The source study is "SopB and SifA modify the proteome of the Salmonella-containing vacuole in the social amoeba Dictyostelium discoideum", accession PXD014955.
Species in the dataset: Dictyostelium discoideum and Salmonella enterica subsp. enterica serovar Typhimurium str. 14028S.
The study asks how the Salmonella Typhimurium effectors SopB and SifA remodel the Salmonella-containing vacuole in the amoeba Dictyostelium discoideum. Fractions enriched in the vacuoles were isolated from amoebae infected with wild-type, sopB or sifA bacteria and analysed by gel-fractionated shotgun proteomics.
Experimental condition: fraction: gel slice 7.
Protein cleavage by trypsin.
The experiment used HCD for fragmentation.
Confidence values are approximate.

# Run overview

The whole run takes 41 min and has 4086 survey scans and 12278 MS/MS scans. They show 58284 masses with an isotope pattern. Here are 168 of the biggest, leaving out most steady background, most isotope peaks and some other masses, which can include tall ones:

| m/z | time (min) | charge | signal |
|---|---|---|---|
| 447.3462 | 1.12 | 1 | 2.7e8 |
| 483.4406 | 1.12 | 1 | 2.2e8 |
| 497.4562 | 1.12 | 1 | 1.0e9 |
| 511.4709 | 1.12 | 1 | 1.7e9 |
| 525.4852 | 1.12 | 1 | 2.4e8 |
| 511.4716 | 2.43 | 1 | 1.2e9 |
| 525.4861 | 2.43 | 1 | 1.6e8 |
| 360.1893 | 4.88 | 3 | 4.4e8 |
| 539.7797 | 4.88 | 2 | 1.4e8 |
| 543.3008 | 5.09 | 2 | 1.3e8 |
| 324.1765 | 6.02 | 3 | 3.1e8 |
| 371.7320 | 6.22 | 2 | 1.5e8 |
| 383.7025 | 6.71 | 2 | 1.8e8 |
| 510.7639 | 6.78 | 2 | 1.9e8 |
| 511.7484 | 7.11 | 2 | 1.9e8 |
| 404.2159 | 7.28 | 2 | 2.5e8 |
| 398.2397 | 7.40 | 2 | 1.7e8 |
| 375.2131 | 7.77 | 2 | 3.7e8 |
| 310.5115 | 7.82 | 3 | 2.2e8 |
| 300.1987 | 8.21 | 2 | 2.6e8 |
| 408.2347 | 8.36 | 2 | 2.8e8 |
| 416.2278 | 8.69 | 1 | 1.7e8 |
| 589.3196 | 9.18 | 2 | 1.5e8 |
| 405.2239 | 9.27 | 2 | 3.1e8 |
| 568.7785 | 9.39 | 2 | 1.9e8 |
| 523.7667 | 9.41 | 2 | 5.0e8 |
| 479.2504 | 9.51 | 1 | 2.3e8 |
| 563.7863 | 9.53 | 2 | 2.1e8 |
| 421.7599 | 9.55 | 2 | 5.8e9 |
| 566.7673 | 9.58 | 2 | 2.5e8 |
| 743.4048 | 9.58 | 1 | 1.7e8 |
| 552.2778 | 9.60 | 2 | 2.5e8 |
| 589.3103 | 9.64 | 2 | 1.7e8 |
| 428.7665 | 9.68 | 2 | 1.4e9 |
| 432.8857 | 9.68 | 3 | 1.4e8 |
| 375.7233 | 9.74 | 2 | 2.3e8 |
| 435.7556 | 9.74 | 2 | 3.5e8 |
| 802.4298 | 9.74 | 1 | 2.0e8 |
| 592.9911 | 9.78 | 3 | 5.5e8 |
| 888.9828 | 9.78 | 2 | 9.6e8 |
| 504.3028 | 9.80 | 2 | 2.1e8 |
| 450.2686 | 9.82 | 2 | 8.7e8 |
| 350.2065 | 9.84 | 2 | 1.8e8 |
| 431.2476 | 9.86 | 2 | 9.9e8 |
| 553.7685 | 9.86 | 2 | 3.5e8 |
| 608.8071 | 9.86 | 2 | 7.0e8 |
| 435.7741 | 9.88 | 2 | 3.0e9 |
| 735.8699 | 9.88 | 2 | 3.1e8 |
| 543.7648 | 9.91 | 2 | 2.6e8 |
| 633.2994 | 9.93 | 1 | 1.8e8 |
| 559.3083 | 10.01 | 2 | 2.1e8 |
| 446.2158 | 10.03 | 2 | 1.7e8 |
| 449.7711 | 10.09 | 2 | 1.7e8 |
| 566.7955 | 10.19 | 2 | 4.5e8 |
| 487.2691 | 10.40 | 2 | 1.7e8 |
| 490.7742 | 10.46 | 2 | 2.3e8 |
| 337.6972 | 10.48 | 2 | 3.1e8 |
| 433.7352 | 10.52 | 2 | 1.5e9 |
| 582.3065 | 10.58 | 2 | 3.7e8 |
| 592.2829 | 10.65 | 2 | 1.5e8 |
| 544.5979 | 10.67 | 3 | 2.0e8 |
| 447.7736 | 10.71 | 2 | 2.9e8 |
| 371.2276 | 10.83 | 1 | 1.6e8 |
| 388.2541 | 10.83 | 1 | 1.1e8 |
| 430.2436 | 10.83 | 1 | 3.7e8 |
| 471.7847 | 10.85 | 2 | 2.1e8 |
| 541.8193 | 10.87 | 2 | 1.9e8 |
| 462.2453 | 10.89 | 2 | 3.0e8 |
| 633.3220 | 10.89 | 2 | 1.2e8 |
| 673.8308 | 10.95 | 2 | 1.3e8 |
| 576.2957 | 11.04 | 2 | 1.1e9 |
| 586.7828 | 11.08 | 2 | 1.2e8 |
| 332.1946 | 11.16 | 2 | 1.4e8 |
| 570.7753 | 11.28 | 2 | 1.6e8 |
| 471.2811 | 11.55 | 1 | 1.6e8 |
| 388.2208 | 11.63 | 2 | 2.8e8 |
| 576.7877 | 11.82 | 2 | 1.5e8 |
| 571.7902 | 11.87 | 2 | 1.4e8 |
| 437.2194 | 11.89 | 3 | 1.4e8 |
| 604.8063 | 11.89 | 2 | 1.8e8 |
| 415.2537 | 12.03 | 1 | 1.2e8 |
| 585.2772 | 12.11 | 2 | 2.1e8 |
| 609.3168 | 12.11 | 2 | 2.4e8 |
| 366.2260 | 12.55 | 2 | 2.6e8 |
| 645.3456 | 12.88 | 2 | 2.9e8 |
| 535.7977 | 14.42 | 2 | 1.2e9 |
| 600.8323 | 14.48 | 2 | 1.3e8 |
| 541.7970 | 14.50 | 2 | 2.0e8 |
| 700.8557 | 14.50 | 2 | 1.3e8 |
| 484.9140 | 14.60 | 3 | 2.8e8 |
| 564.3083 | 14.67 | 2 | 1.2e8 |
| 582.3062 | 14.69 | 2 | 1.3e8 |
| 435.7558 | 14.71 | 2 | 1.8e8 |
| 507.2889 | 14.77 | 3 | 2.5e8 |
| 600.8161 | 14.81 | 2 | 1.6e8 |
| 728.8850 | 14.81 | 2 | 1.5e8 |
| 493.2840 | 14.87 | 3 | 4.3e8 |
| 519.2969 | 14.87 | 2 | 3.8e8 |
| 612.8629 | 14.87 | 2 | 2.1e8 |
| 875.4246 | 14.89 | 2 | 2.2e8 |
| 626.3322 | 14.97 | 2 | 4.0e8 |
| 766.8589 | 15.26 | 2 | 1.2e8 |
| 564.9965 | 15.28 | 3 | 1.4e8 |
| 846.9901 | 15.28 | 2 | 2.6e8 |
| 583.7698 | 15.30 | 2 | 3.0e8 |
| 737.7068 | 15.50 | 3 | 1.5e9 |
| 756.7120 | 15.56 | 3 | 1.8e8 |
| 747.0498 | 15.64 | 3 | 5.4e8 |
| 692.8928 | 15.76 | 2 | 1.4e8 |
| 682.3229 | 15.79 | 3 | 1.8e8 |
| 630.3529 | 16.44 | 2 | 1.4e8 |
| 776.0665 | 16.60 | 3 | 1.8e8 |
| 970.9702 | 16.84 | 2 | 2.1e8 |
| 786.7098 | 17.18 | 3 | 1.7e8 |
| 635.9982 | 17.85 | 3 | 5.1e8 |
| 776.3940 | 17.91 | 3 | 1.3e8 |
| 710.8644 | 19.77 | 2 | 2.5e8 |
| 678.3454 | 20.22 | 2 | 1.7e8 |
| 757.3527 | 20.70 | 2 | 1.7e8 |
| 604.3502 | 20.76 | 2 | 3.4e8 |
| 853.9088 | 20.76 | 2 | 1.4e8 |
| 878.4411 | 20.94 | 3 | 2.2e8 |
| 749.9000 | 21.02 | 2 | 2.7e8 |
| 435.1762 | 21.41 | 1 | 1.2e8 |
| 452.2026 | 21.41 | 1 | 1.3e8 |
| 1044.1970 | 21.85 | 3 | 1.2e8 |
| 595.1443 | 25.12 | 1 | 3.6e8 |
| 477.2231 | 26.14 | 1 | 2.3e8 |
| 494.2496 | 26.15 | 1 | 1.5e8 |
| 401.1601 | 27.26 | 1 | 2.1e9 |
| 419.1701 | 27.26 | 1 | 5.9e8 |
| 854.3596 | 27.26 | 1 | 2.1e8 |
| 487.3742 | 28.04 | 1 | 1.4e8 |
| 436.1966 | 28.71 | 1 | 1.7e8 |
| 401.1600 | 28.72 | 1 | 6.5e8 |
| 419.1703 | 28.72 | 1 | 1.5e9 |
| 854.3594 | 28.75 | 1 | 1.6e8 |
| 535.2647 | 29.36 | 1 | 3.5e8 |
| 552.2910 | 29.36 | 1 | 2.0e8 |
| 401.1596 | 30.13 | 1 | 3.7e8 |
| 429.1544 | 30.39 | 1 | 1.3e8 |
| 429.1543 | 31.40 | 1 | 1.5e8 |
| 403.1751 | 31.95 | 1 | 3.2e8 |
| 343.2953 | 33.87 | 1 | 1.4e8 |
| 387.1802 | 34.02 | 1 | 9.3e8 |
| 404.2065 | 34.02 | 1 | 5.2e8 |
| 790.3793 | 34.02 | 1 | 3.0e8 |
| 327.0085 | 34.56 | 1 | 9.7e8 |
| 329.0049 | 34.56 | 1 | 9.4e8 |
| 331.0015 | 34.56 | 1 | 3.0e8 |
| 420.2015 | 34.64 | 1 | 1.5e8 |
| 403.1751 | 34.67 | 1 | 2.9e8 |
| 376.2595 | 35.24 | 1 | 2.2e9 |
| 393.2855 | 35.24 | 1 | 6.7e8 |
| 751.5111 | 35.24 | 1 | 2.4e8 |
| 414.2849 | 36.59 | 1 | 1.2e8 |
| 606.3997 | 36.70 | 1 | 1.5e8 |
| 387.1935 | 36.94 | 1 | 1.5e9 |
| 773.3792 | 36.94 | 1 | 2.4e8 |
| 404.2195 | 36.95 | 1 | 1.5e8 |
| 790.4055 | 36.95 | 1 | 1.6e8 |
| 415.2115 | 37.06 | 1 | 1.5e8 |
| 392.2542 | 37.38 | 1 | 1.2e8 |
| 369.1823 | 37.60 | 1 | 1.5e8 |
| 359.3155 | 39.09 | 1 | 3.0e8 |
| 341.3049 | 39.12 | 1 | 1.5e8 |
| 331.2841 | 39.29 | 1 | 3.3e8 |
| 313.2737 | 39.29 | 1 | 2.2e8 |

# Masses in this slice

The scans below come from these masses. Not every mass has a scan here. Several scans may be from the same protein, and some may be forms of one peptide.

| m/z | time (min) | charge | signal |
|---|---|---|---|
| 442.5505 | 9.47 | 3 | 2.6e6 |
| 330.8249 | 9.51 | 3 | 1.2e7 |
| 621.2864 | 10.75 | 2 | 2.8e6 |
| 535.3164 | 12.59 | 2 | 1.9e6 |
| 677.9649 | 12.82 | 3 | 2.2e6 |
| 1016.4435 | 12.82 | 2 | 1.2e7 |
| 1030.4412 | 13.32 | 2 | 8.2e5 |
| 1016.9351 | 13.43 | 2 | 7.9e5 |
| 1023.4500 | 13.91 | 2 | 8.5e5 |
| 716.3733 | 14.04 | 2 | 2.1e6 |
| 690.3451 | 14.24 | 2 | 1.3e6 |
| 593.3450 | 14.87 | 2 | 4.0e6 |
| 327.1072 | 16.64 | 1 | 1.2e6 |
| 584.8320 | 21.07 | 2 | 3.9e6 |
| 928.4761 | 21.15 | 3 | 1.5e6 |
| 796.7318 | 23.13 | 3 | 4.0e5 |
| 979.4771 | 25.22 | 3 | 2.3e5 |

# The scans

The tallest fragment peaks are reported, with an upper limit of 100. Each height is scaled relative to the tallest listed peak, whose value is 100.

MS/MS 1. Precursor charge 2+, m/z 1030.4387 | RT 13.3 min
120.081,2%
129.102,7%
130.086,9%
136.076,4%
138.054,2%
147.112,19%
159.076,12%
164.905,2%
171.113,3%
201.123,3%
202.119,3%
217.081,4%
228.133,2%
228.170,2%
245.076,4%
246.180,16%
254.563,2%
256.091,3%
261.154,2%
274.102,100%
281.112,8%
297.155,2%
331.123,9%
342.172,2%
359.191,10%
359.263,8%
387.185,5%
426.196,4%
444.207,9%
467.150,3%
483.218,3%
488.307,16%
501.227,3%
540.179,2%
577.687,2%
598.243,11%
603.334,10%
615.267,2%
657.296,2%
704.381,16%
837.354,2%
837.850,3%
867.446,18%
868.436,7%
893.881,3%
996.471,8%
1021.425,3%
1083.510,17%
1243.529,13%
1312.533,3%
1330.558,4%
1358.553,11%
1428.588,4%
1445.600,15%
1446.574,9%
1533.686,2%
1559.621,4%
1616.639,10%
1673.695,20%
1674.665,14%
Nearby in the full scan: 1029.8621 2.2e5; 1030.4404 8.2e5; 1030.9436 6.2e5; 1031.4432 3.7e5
Peptide call: TGDLGGNSS[Formyl]C[Carbamidomethyl]SEYTDELVK (0.60); else TGDLGGNS[Formyl]SC[Carbamidomethyl]SEYTDELVK (0.25)
Protein: Isocitrate dehydrogenase [NAD] regulatory subunit A, mitochondrial (idhA, Q55BI2)
Fragment matches (top candidate): y1-H2O = 129.102, y1-NH3 = 130.086, imm(Y) = 136.076, y1 = 147.112, b2 = 159.076, int. LG = 171.113, int. SE = 217.081, int. LGG = 228.133, y2-H2O = 228.170, int. DE = 245.076, y2 = 246.180, b3-H2O = 256.091, b3 = 274.102, a4 = 359.191, y3 = 359.263, b4 = 387.185, b5-H2O = 426.196, b5 = 444.207, b6-H2O = 483.218, y4 = 488.307, b6 = 501.227, b7-NH3 = 598.243, y5 = 603.334, b7 = 615.267, y6 = 704.381, y15^2 = 837.354, y15^2 isotope = 837.850, y7 = 867.446, y16^2 = 893.881, y8 = 996.471, p-H2O^2 = 1021.425, y9 = 1083.510, y10 = 1243.529, y11 = 1358.553, y12-NH3 = 1428.588, y12 = 1445.600, y15 = 1673.695

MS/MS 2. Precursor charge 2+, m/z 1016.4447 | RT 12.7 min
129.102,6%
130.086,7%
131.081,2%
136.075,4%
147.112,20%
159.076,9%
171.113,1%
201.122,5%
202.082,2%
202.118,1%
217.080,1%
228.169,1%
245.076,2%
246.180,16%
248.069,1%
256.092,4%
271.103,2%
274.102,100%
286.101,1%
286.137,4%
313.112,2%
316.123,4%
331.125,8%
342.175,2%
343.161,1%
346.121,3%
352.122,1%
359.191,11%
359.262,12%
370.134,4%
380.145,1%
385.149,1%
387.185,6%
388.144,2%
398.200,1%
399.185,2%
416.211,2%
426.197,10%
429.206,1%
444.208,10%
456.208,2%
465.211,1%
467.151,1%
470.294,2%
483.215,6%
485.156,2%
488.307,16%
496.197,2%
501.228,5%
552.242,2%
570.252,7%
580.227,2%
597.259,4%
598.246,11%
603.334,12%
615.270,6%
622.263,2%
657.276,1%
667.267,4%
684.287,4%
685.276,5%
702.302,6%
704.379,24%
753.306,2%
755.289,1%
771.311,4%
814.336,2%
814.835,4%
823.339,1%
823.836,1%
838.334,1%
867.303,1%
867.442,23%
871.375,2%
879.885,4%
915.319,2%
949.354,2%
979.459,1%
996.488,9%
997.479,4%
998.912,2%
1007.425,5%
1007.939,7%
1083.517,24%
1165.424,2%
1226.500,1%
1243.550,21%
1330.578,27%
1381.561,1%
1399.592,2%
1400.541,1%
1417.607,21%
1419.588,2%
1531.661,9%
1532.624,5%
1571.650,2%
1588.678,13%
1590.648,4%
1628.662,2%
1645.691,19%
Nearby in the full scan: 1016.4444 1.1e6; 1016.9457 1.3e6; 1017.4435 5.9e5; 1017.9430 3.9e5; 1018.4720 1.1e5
Peptide call: TGDLGGNSSC[Carbamidomethyl]SEYTDELVK (0.99)
Protein: Isocitrate dehydrogenase [NAD] regulatory subunit A, mitochondrial (idhA, Q55BI2)
Fragment matches: y1-H2O = 129.102, y1-NH3 = 130.086, a2 = 131.081, imm(Y) = 136.075, y1 = 147.112, b2 = 159.076, int. LG = 171.113, int. NS = 202.082, int. SE = 217.080, y2-H2O = 228.169, int. DE = 245.076, y2 = 246.180, int. SC[Carbamidomethyl] = 248.069, b3-H2O = 256.092, b3 = 274.102, int. GDL = 286.137, int. GGNS = 316.123, int. LGGN = 342.175, int. GDLG = 343.161, int. TDE = 346.121, a4 = 359.191, y3 = 359.262, int. SEY = 380.145, b4 = 387.185, a5 = 416.211, b5-H2O = 426.197, b5 = 444.208, y4-H2O = 470.294, b6-H2O = 483.215, y4 = 488.307, b6 = 501.228, b7-H2O = 597.259, b7-NH3 = 598.246, y5 = 603.334, b7 = 615.270, y11-NH3^2 = 657.276, b8-H2O = 684.287, b8-NH3 = 685.276, b8 = 702.302, y6 = 704.379, y15-NH3^2 = 814.835, y7 = 867.442, y16-NH3^2 = 871.375, y16^2 = 879.885, b10 = 949.354, y8-NH3 = 979.459, y8 = 996.488, p-H2O^2 = 1007.425, y9 = 1083.517, y10 = 1243.550, y11 = 1330.578, y12-H2O = 1399.592, y12 = 1417.607, y13 = 1531.661, y14-NH3 = 1571.650, y14 = 1588.678, y15-NH3 = 1628.662, y15 = 1645.691

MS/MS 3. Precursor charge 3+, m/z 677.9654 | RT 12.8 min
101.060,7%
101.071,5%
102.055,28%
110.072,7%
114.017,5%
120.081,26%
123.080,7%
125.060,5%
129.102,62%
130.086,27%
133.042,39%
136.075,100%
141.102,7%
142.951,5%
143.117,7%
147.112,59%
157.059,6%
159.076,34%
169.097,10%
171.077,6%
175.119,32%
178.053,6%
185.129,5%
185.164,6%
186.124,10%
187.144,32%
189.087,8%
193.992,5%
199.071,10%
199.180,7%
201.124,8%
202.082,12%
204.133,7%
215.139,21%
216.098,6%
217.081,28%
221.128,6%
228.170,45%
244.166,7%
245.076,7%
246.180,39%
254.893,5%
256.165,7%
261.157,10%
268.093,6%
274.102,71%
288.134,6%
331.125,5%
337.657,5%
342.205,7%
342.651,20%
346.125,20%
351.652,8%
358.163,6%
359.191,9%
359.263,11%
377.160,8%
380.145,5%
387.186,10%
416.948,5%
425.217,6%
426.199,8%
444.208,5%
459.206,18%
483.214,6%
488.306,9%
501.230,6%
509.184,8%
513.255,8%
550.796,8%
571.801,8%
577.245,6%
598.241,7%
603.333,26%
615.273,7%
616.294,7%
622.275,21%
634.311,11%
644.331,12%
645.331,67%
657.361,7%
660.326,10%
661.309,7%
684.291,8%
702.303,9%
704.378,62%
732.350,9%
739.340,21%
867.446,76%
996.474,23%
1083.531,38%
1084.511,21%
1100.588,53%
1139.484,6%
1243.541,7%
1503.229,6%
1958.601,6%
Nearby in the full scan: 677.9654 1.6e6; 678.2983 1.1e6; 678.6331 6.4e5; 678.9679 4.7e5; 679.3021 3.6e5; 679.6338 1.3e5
The same neutral mass as scan 2, in a different charge state and at about the same time. Shared peaks include scan 2's y3, y4, y5, y6, y7, y8, y9 and y10.
Peptide call: TGDLGGNSSC[Carbamidomethyl]SEYTDELVK (0.99)
Protein: Isocitrate dehydrogenase [NAD] regulatory subunit A, mitochondrial (idhA, Q55BI2)
Fragment matches: imm(E) = 102.055, y1-H2O = 129.102, y1-NH3 = 130.086, imm(C(cam)) = 133.042, imm(Y) = 136.075, y1 = 147.112, b2 = 159.076, int. SE-CO = 189.087, int. SE-H2O = 199.071, int. NS = 202.082, int. SE = 217.081, y2-H2O = 228.170, int. DE = 245.076, y2 = 246.180, b3 = 274.102, int. TDE = 346.125, int. DEL = 358.163, a4 = 359.191, y3 = 359.263, int. SEY = 380.145, b4 = 387.186, y7-H2O^2 = 425.217, b5-H2O = 426.199, b5 = 444.208, int. TDEL = 459.206, b6-H2O = 483.214, y4 = 488.306, b6 = 501.230, int. EYTD = 509.184, b7-NH3 = 598.241, y5 = 603.333, b7 = 615.273, y10^2 = 622.275, b8-H2O = 684.291, b8 = 702.303, y6 = 704.378, y7 = 867.446, y8 = 996.474, y9 = 1083.531, y10 = 1243.541

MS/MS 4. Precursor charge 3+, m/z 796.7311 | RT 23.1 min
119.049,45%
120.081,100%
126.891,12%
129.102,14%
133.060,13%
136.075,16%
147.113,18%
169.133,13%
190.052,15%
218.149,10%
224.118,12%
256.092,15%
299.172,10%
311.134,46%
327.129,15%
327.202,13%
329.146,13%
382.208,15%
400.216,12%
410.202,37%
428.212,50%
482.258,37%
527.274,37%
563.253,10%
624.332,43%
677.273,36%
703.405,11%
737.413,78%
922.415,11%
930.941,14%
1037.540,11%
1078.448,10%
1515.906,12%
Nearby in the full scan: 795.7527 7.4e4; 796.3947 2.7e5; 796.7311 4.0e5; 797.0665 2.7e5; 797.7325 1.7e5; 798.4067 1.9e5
Peptide call: EAGAVVPTSFEDFSNVIAATYAK isolated at M+1 (0.90)
Protein: Probable ATP-citrate synthase (acly, Q54YA0)
Fragment matches: imm(F) = 120.081, y1-H2O = 129.102, imm(Y) = 136.075, y1 = 147.113, y2 = 218.149, int. AGAV = 299.172, b4-H2O = 311.134, int. NVI = 327.202, b4 = 329.146, a5 = 400.216, b5-H2O = 410.202, b5 = 428.212, y4 = 482.258, b6 = 527.274, b7 = 624.332, int. PTSFED = 677.273, y7 = 737.413, y17^2 = 930.941

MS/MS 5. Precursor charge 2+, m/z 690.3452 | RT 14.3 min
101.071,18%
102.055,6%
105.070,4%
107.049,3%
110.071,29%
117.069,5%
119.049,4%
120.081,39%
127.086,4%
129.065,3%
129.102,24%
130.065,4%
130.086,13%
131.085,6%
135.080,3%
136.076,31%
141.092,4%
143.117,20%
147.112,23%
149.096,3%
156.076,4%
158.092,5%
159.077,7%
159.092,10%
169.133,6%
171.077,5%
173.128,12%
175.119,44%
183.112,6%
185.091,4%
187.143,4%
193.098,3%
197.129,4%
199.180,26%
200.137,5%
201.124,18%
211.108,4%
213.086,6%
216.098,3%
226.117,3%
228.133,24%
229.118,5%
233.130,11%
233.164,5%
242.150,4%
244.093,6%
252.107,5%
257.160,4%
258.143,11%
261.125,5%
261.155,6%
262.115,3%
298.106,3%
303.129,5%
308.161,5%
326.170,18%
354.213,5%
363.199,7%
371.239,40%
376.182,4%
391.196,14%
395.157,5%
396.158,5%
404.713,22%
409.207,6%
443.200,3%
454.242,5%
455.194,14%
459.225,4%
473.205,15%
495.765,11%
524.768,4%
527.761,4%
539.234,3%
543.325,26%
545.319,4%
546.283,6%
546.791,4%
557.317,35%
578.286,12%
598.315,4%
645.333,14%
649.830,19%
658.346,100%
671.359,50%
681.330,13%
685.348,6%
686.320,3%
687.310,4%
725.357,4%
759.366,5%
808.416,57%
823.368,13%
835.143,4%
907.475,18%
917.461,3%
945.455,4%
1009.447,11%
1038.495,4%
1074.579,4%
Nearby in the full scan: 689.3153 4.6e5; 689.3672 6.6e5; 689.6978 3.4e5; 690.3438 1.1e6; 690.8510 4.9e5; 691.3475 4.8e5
Peptide call: [Gln->pyro-Glu]-QLTM[Oxidation]VHNWPVR (0.99)
Protein: V-type proton ATPase catalytic subunit A (vatA, P54647)
Fragment matches: imm(Q) = 101.071, imm(H) = 110.071, y1-NH3 = 158.092, imm(W) = 159.092, y1 = 175.119, a2 = 197.129, y2-NH3 = 257.160, b3-H2O = 308.161, b3 = 326.170, y3-NH3 = 354.213, y3 = 371.239, y6^2 = 404.713, b4-CH4SO = 409.207, y7^2 = 454.242, b4-H2O = 455.194, b4 = 473.205, y8-CH4SO^2 = 495.765, y8^2 = 527.761, y4 = 557.317, y9^2 = 578.286, b6-CH4SO = 645.333, p-CH4SO^2 = 658.346, y5 = 671.359, p-H2O^2 = 681.330, y6 = 808.416, b7 = 823.368, y7 = 907.475, b8-CH4SO = 945.455, b8 = 1009.447

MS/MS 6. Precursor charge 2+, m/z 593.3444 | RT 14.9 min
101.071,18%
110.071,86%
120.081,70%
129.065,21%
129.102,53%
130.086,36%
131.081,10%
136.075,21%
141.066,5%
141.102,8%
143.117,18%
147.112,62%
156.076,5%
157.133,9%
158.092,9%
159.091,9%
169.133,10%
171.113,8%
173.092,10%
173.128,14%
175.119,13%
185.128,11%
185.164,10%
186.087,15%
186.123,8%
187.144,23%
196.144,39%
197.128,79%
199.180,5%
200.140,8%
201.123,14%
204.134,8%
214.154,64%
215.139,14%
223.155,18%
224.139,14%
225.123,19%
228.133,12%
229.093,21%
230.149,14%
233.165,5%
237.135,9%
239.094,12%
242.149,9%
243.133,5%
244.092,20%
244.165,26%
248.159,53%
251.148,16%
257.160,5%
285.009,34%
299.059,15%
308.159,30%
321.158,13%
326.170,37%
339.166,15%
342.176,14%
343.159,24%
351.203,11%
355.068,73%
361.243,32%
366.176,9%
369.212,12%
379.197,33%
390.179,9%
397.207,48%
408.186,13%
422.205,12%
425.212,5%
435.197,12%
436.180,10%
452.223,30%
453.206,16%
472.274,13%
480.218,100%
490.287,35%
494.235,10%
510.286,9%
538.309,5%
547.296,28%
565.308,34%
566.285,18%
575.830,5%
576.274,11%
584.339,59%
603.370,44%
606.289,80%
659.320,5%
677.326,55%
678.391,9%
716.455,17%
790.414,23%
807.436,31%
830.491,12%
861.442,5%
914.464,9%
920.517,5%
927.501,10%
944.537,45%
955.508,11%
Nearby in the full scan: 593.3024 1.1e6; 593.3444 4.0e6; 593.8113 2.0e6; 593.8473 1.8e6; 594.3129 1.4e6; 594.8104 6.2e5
Peptide call: QINNLLELTK (0.99)
Protein: 26S proteasome non-ATPase regulatory subunit 14 (psmD14, Q86IJ1)
Fragment matches: a1 = 101.071, y1-H2O = 129.102, y1-NH3 = 130.086, y1 = 147.112, a2 = 214.154, b2-H2O = 224.139, b2-NH3 = 225.123, y2-H2O = 230.149, b2 = 242.149, y2 = 248.159, b3-NH3 = 339.166, int. INN = 342.176, y3 = 361.243, b4-H2O = 452.223, b4-NH3 = 453.206, y4-H2O = 472.274, y4 = 490.287, b5-H2O = 565.308, b5-NH3 = 566.285, p-H2O^2 = 584.339, y5 = 603.370, b6-H2O = 678.391, y6 = 716.455, b7-H2O = 807.436, y7 = 830.491, b8-H2O = 920.517, y8 = 944.537

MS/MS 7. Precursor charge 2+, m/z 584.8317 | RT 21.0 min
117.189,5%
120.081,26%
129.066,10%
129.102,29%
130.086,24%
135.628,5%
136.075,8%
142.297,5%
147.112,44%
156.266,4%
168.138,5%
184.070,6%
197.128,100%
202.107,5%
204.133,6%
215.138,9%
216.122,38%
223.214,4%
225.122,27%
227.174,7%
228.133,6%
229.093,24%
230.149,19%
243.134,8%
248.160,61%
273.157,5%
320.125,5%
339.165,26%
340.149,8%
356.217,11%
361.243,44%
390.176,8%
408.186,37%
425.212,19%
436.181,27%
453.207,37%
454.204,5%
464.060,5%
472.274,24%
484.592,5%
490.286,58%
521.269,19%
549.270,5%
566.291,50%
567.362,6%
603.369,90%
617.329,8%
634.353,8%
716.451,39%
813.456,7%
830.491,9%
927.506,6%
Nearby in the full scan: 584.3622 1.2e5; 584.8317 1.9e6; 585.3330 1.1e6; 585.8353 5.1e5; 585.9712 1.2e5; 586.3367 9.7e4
Compared with scan 6, this peptide measures about 17.03 Da lighter. Recurring here: scan 6's y1, y2, y3, y4, y5, y6 and y7. Moved by the same mass: that scan's b2 to 225.122.
Peptide call: [Gln->pyro-Glu]-QINNLLELTK (0.99)
Protein: 26S proteasome non-ATPase regulatory subunit 14 (psmD14, Q86IJ1)
Fragment matches: y1-H2O = 129.102, y1-NH3 = 130.086, y1 = 147.112, a2 = 197.128, int. LT = 215.138, b2 = 225.122, int. LL = 227.174, int. IN = 228.133, int. NN = 229.093, y2-H2O = 230.149, int. LE = 243.134, y2 = 248.160, b3 = 339.165, int. LLE = 356.217, y3 = 361.243, a4 = 425.212, b4-NH3 = 436.181, b4 = 453.207, y4-H2O = 472.274, y4 = 490.286, b5-NH3 = 549.270, b5 = 566.291, y5 = 603.369, y6 = 716.451, y7 = 830.491, y8-NH3 = 927.506

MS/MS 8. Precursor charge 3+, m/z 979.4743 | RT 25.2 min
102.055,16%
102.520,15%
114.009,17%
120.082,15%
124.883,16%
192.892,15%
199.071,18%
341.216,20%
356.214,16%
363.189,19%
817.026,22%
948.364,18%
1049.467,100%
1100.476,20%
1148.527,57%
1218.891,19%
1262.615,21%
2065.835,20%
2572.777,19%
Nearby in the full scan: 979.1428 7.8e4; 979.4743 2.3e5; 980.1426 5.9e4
Peptide call: EILQM[Oxidation]EEDLSEIVQLVGQDSLGESEK isolated at M+2 (0.35); else EILQ[Deamidated]M[Oxidation]EEDLSEIVQLVGQDSLGESEK isolated at M+1 (0.20); else EILQM[Oxidation]EEDLSEIVQ[Deamidated]LVGQDSLGESEK isolated at M+1 (0.05)
Protein: V-type proton ATPase catalytic subunit A (vatA, P54647), if the peptide is right
Fragment matches (top candidate): a1 = 102.055, int. IVQ = 341.216, b3 = 356.214, y3 = 363.189, y10 = 1049.467, b9-NH3 = 1100.476, y11 = 1148.527

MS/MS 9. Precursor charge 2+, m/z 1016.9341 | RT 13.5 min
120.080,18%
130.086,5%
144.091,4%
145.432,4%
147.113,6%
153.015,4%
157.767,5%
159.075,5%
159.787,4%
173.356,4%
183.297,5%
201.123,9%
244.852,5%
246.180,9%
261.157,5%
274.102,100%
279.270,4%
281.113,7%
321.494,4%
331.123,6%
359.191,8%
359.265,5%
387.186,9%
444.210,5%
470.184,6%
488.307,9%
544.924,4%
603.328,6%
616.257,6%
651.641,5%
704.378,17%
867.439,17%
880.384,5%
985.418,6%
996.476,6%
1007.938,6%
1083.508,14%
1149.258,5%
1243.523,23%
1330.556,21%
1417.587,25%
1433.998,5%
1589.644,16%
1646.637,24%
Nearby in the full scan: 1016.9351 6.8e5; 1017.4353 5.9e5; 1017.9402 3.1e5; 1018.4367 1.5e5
Relative to scan 2, the neutral mass is about 0.98 Da heavier. Shared peaks include scan 2's y5, y6, y7, y8, y9, y10, y11 and y12. Moved by the same mass, divided by the ion's charge: that scan's b7 to 616.257, y14 to 1589.644, y16^2 to 880.384.
Peptide call: TGDLGGN[Deamidated]SSC[Carbamidomethyl]SEYTDELVK (0.98)
Protein: Isocitrate dehydrogenase [NAD] regulatory subunit A, mitochondrial (idhA, Q55BI2)
Fragment matches: y1-NH3 = 130.086, y1 = 147.113, b2 = 159.075, y2 = 246.180, b3 = 274.102, a4 = 359.191, y3 = 359.265, b4 = 387.186, b5 = 444.210, y4 = 488.307, y5 = 603.328, b7 = 616.257, y6 = 704.378, y7 = 867.439, y16^2 = 880.384, y8 = 996.476, p-H2O^2 = 1007.938, y9 = 1083.508, y10 = 1243.523, y11 = 1330.556, y12 = 1417.587, y14 = 1589.644

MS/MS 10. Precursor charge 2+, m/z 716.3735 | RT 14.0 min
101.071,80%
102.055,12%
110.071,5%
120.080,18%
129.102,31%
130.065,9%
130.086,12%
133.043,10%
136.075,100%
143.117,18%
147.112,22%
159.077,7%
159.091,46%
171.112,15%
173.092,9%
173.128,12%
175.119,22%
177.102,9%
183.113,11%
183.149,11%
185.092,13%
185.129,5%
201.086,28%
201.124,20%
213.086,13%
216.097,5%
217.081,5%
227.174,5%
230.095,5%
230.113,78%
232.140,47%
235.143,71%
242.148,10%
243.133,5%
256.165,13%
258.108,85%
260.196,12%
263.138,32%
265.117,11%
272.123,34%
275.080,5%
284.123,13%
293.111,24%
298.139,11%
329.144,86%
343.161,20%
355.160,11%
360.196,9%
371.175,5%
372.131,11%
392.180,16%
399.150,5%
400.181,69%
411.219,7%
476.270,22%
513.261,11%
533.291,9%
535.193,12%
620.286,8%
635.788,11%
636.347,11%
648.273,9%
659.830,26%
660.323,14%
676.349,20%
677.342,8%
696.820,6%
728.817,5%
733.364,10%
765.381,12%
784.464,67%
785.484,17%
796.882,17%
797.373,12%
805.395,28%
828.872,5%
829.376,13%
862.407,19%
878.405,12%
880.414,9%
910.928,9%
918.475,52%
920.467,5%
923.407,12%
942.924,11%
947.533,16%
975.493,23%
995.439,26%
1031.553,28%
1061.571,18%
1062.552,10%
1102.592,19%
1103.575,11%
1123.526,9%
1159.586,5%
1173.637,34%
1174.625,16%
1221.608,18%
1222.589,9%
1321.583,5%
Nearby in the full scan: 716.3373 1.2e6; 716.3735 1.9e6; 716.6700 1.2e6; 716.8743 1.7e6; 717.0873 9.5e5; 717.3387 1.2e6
Peptide call: LPC[Carbamidomethyl]NYPLLTGQR (0.99)
Protein: V-type proton ATPase catalytic subunit A (vatA, P54647)
Fragment matches: imm(Q) = 101.071, imm(C(cam)) = 133.043, imm(Y) = 136.075, y1 = 175.119, a2 = 183.149, y3 = 360.196, b3 = 371.175, a5 = 620.286, b5 = 648.273, y11^2 = 659.830, y7 = 784.464, y8 = 947.533, y9 = 1061.571, y10 = 1221.608

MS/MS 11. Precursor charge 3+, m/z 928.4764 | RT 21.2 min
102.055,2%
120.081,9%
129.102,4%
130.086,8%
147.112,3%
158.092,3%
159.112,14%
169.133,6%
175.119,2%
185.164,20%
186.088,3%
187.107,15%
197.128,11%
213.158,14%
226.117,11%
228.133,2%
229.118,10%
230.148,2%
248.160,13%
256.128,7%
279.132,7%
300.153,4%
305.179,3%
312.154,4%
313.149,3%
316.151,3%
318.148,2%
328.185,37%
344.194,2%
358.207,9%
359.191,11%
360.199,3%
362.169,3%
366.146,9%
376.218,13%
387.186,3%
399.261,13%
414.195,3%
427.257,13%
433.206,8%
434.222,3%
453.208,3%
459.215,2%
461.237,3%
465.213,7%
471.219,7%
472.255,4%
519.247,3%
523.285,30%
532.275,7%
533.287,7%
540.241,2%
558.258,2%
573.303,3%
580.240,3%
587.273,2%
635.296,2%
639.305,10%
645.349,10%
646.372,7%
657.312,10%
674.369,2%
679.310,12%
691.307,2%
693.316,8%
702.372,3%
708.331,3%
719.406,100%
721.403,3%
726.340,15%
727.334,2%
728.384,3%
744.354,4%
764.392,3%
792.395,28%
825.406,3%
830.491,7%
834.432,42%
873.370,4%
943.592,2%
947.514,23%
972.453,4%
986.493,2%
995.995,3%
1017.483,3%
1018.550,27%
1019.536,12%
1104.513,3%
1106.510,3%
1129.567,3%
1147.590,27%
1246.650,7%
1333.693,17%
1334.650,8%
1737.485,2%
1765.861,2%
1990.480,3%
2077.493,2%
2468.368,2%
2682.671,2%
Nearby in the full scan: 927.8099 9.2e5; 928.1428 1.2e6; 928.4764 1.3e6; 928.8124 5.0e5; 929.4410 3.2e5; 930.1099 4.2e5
Peptide call: VIDVFAM[Oxidation]PQSGTSVSVEAIDPVFQTK isolated at M+2 (0.98)
Protein: 26S proteasome non-ATPase regulatory subunit 14 (psmD14, Q86IJ1)
Fragment matches: imm(E) = 102.055, imm(F) = 120.081, y1-H2O = 129.102, y1-NH3 = 130.086, y1 = 147.112, int. SV-CO = 159.112, int. PV-CO = 169.133, a2 = 185.164, int. SV = 187.107, int. PV = 197.128, b2 = 213.158, int. PQ = 226.117, int. ID = 229.118, y2-H2O = 230.148, y2 = 248.160, int. VEA = 300.153, int. DPV = 312.154, int. PQS = 313.149, int. SVE = 316.151, b3 = 328.185, int. PVF = 344.194, y3-H2O = 358.207, y3-NH3 = 359.191, int. DVF = 362.169, int. FAM[Oxidation] = 366.146, y3 = 376.218, int. SVEA = 387.186, a4 = 399.261, b4 = 427.257, int. DVFA = 433.206, int. VFAM[Oxidation] = 465.213, int. PQSGT = 471.219, int. PVFQ = 472.255, y4 = 523.285, int. PVFQT = 573.303, b6 = 645.349, y6-NH3 = 702.372, y6 = 719.406, a7 = 764.392, b7 = 792.395, y7 = 834.432, y8 = 947.514, y19-H2O^2 = 986.493, y9 = 1018.550, y10-H2O = 1129.567, y10 = 1147.590, y11 = 1246.650, y12 = 1333.693

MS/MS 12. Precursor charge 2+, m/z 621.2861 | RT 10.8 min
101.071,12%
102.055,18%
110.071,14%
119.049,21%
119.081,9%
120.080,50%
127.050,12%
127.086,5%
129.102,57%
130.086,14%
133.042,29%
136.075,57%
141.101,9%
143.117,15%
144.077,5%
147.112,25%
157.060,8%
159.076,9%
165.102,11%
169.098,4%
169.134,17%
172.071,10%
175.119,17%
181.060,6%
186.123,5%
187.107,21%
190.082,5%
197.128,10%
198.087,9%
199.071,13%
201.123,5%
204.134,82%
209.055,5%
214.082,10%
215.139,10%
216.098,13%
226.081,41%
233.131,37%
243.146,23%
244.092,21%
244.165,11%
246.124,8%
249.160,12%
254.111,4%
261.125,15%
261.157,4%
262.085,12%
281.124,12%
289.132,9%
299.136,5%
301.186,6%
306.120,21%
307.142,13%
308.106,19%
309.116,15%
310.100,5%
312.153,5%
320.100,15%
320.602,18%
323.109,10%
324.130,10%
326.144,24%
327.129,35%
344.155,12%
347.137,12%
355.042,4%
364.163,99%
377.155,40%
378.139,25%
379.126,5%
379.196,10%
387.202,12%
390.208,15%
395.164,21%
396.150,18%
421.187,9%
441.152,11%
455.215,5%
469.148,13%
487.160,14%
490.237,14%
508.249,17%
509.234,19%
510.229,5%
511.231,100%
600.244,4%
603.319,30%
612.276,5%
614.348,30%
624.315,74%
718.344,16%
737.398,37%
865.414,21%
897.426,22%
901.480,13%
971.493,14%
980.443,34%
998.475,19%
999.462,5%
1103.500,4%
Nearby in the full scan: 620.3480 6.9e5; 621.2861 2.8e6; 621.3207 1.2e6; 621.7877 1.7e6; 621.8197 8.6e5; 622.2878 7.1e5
Peptide call: M[Oxidation]LDFDNVSQR isolated at M+1 (0.85)
Protein: Probable ATP-citrate synthase (acly, Q54YA0)
Fragment matches: imm(Q) = 101.071, imm(F) = 120.080, y1 = 175.119, b2-CH4SO = 197.128, a2 = 233.131, b2 = 261.125, b3-CH4SO = 312.153, y3 = 390.208, y5 = 603.319, y6 = 718.344, y7 = 865.414, y8 = 980.443

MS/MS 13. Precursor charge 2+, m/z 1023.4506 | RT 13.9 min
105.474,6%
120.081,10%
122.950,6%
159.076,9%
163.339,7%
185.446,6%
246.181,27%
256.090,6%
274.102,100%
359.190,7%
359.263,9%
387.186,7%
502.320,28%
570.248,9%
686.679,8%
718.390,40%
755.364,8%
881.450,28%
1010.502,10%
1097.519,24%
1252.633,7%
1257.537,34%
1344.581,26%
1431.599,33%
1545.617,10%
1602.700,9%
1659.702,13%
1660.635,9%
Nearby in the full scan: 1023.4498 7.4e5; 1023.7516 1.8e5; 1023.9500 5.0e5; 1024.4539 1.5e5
Against scan 2, the neutral mass is about 14.01 Da heavier. Recurring here: scan 2's b2, b3, b4, y2 and y3. Moved by the same mass: scan 2's y4 to 502.320, y6 to 718.390, y7 to 881.450, y8 to 1010.502, y9 to 1097.519.
Peptide call: TGDLGGNSSC[Carbamidomethyl]SEYTDE[Methyl]LVK (0.90)
Protein: Isocitrate dehydrogenase [NAD] regulatory subunit A, mitochondrial (idhA, Q55BI2)
Fragment matches: b2 = 159.076, y2 = 246.181, b3-H2O = 256.090, b3 = 274.102, a4 = 359.190, y3 = 359.263, b4 = 387.186, y4 = 502.320, y6 = 718.390, y7 = 881.450, y8 = 1010.502, y9 = 1097.519, y10 = 1257.537, y11 = 1344.581, y12 = 1431.599, y14 = 1602.700, y15 = 1659.702

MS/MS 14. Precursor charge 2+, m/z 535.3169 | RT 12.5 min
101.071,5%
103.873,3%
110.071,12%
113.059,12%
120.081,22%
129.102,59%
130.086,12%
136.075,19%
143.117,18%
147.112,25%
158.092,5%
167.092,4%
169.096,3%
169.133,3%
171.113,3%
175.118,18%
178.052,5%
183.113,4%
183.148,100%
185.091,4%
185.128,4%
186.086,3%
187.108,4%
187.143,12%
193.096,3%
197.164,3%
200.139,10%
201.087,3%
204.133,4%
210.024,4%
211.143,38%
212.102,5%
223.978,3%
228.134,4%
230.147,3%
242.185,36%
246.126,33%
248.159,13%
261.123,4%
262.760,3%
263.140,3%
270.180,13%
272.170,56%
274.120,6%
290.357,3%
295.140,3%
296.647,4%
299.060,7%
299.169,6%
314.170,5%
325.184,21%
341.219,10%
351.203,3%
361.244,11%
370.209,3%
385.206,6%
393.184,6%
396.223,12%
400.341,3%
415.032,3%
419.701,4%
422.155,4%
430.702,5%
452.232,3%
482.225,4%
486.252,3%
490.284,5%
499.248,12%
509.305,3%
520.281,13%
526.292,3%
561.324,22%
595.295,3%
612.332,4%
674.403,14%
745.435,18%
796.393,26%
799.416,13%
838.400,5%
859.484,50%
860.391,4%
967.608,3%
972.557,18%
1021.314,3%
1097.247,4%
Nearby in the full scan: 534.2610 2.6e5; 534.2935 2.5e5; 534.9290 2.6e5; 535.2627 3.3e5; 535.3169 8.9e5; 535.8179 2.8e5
Peptide call: PLNAIAEITK (0.99)
Protein: V-type proton ATPase catalytic subunit A (vatA, P54647)
Fragment matches: y1-H2O = 129.102, y1-NH3 = 130.086, y1 = 147.112, a2 = 183.148, b2 = 211.143, y2-H2O = 230.147, y2 = 248.159, int. LNA = 299.169, int. IAE = 314.170, b3 = 325.184, y3 = 361.244, int. NAIA = 370.209, int. AIAE = 385.206, b4 = 396.223, y4 = 490.284, b5 = 509.305, y5 = 561.324, y6 = 674.403, y7 = 745.435, y8 = 859.484, y9 = 972.557

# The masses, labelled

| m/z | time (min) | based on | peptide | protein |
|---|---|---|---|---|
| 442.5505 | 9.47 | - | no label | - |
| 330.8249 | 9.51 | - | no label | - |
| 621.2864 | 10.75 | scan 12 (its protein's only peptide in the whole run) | M[Oxidation]LDFDNVSQR isolated at M+1 | acly (rests on one peptide) |
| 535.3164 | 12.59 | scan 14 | PLNAIAEITK | vatA |
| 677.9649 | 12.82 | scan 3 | TGDLGGNSSC[Carbamidomethyl]SEYTDELVK | idhA |
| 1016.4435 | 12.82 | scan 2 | TGDLGGNSSC[Carbamidomethyl]SEYTDELVK | idhA |
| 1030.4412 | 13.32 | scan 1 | TGDLGGNSS[Formyl]C[Carbamidomethyl]SEYTDELVK (site uncertain) | idhA |
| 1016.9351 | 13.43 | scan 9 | TGDLGGN[Deamidated]SSC[Carbamidomethyl]SEYTDELVK | idhA |
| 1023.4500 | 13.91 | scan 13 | TGDLGGNSSC[Carbamidomethyl]SEYTDE[Methyl]LVK | idhA |
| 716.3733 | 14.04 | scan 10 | LPC[Carbamidomethyl]NYPLLTGQR | vatA |
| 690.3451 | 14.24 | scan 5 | [Gln->pyro-Glu]-QLTM[Oxidation]VHNWPVR | vatA |
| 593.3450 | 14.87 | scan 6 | QINNLLELTK | psmD14 |
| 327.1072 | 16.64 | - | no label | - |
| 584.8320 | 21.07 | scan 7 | [Gln->pyro-Glu]-QINNLLELTK | psmD14 |
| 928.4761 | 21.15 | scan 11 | VIDVFAM[Oxidation]PQSGTSVSVEAIDPVFQTK isolated at M+2 | psmD14 |
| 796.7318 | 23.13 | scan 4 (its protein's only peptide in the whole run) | EAGAVVPTSFEDFSNVIAATYAK isolated at M+1 | acly (rests on one peptide) |
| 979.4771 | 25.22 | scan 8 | EILQM[Oxidation]EEDLSEIVQLVGQDSLGESEK isolated at M+2 (only a guess) | vatA, if the peptide is right |

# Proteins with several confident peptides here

- Scans 4 and 12: 2 peptides of Probable ATP-citrate synthase (acly, Q54YA0). These scans cover residues 39-48 and 308-330 of its 622 residues.
- Scans 5, 10 and 14: 3 peptides of V-type proton ATPase catalytic subunit A (vatA, P54647). These scans cover residues 106-115, 203-213 and 222-233 of its 618 residues. Scan 8 may belong here too.
- Scans 6, 7 and 11: 2 peptides of 26S proteasome non-ATPase regulatory subunit 14 (psmD14, Q86IJ1). These scans cover residues 69-94 and 241-250 of its 306 residues.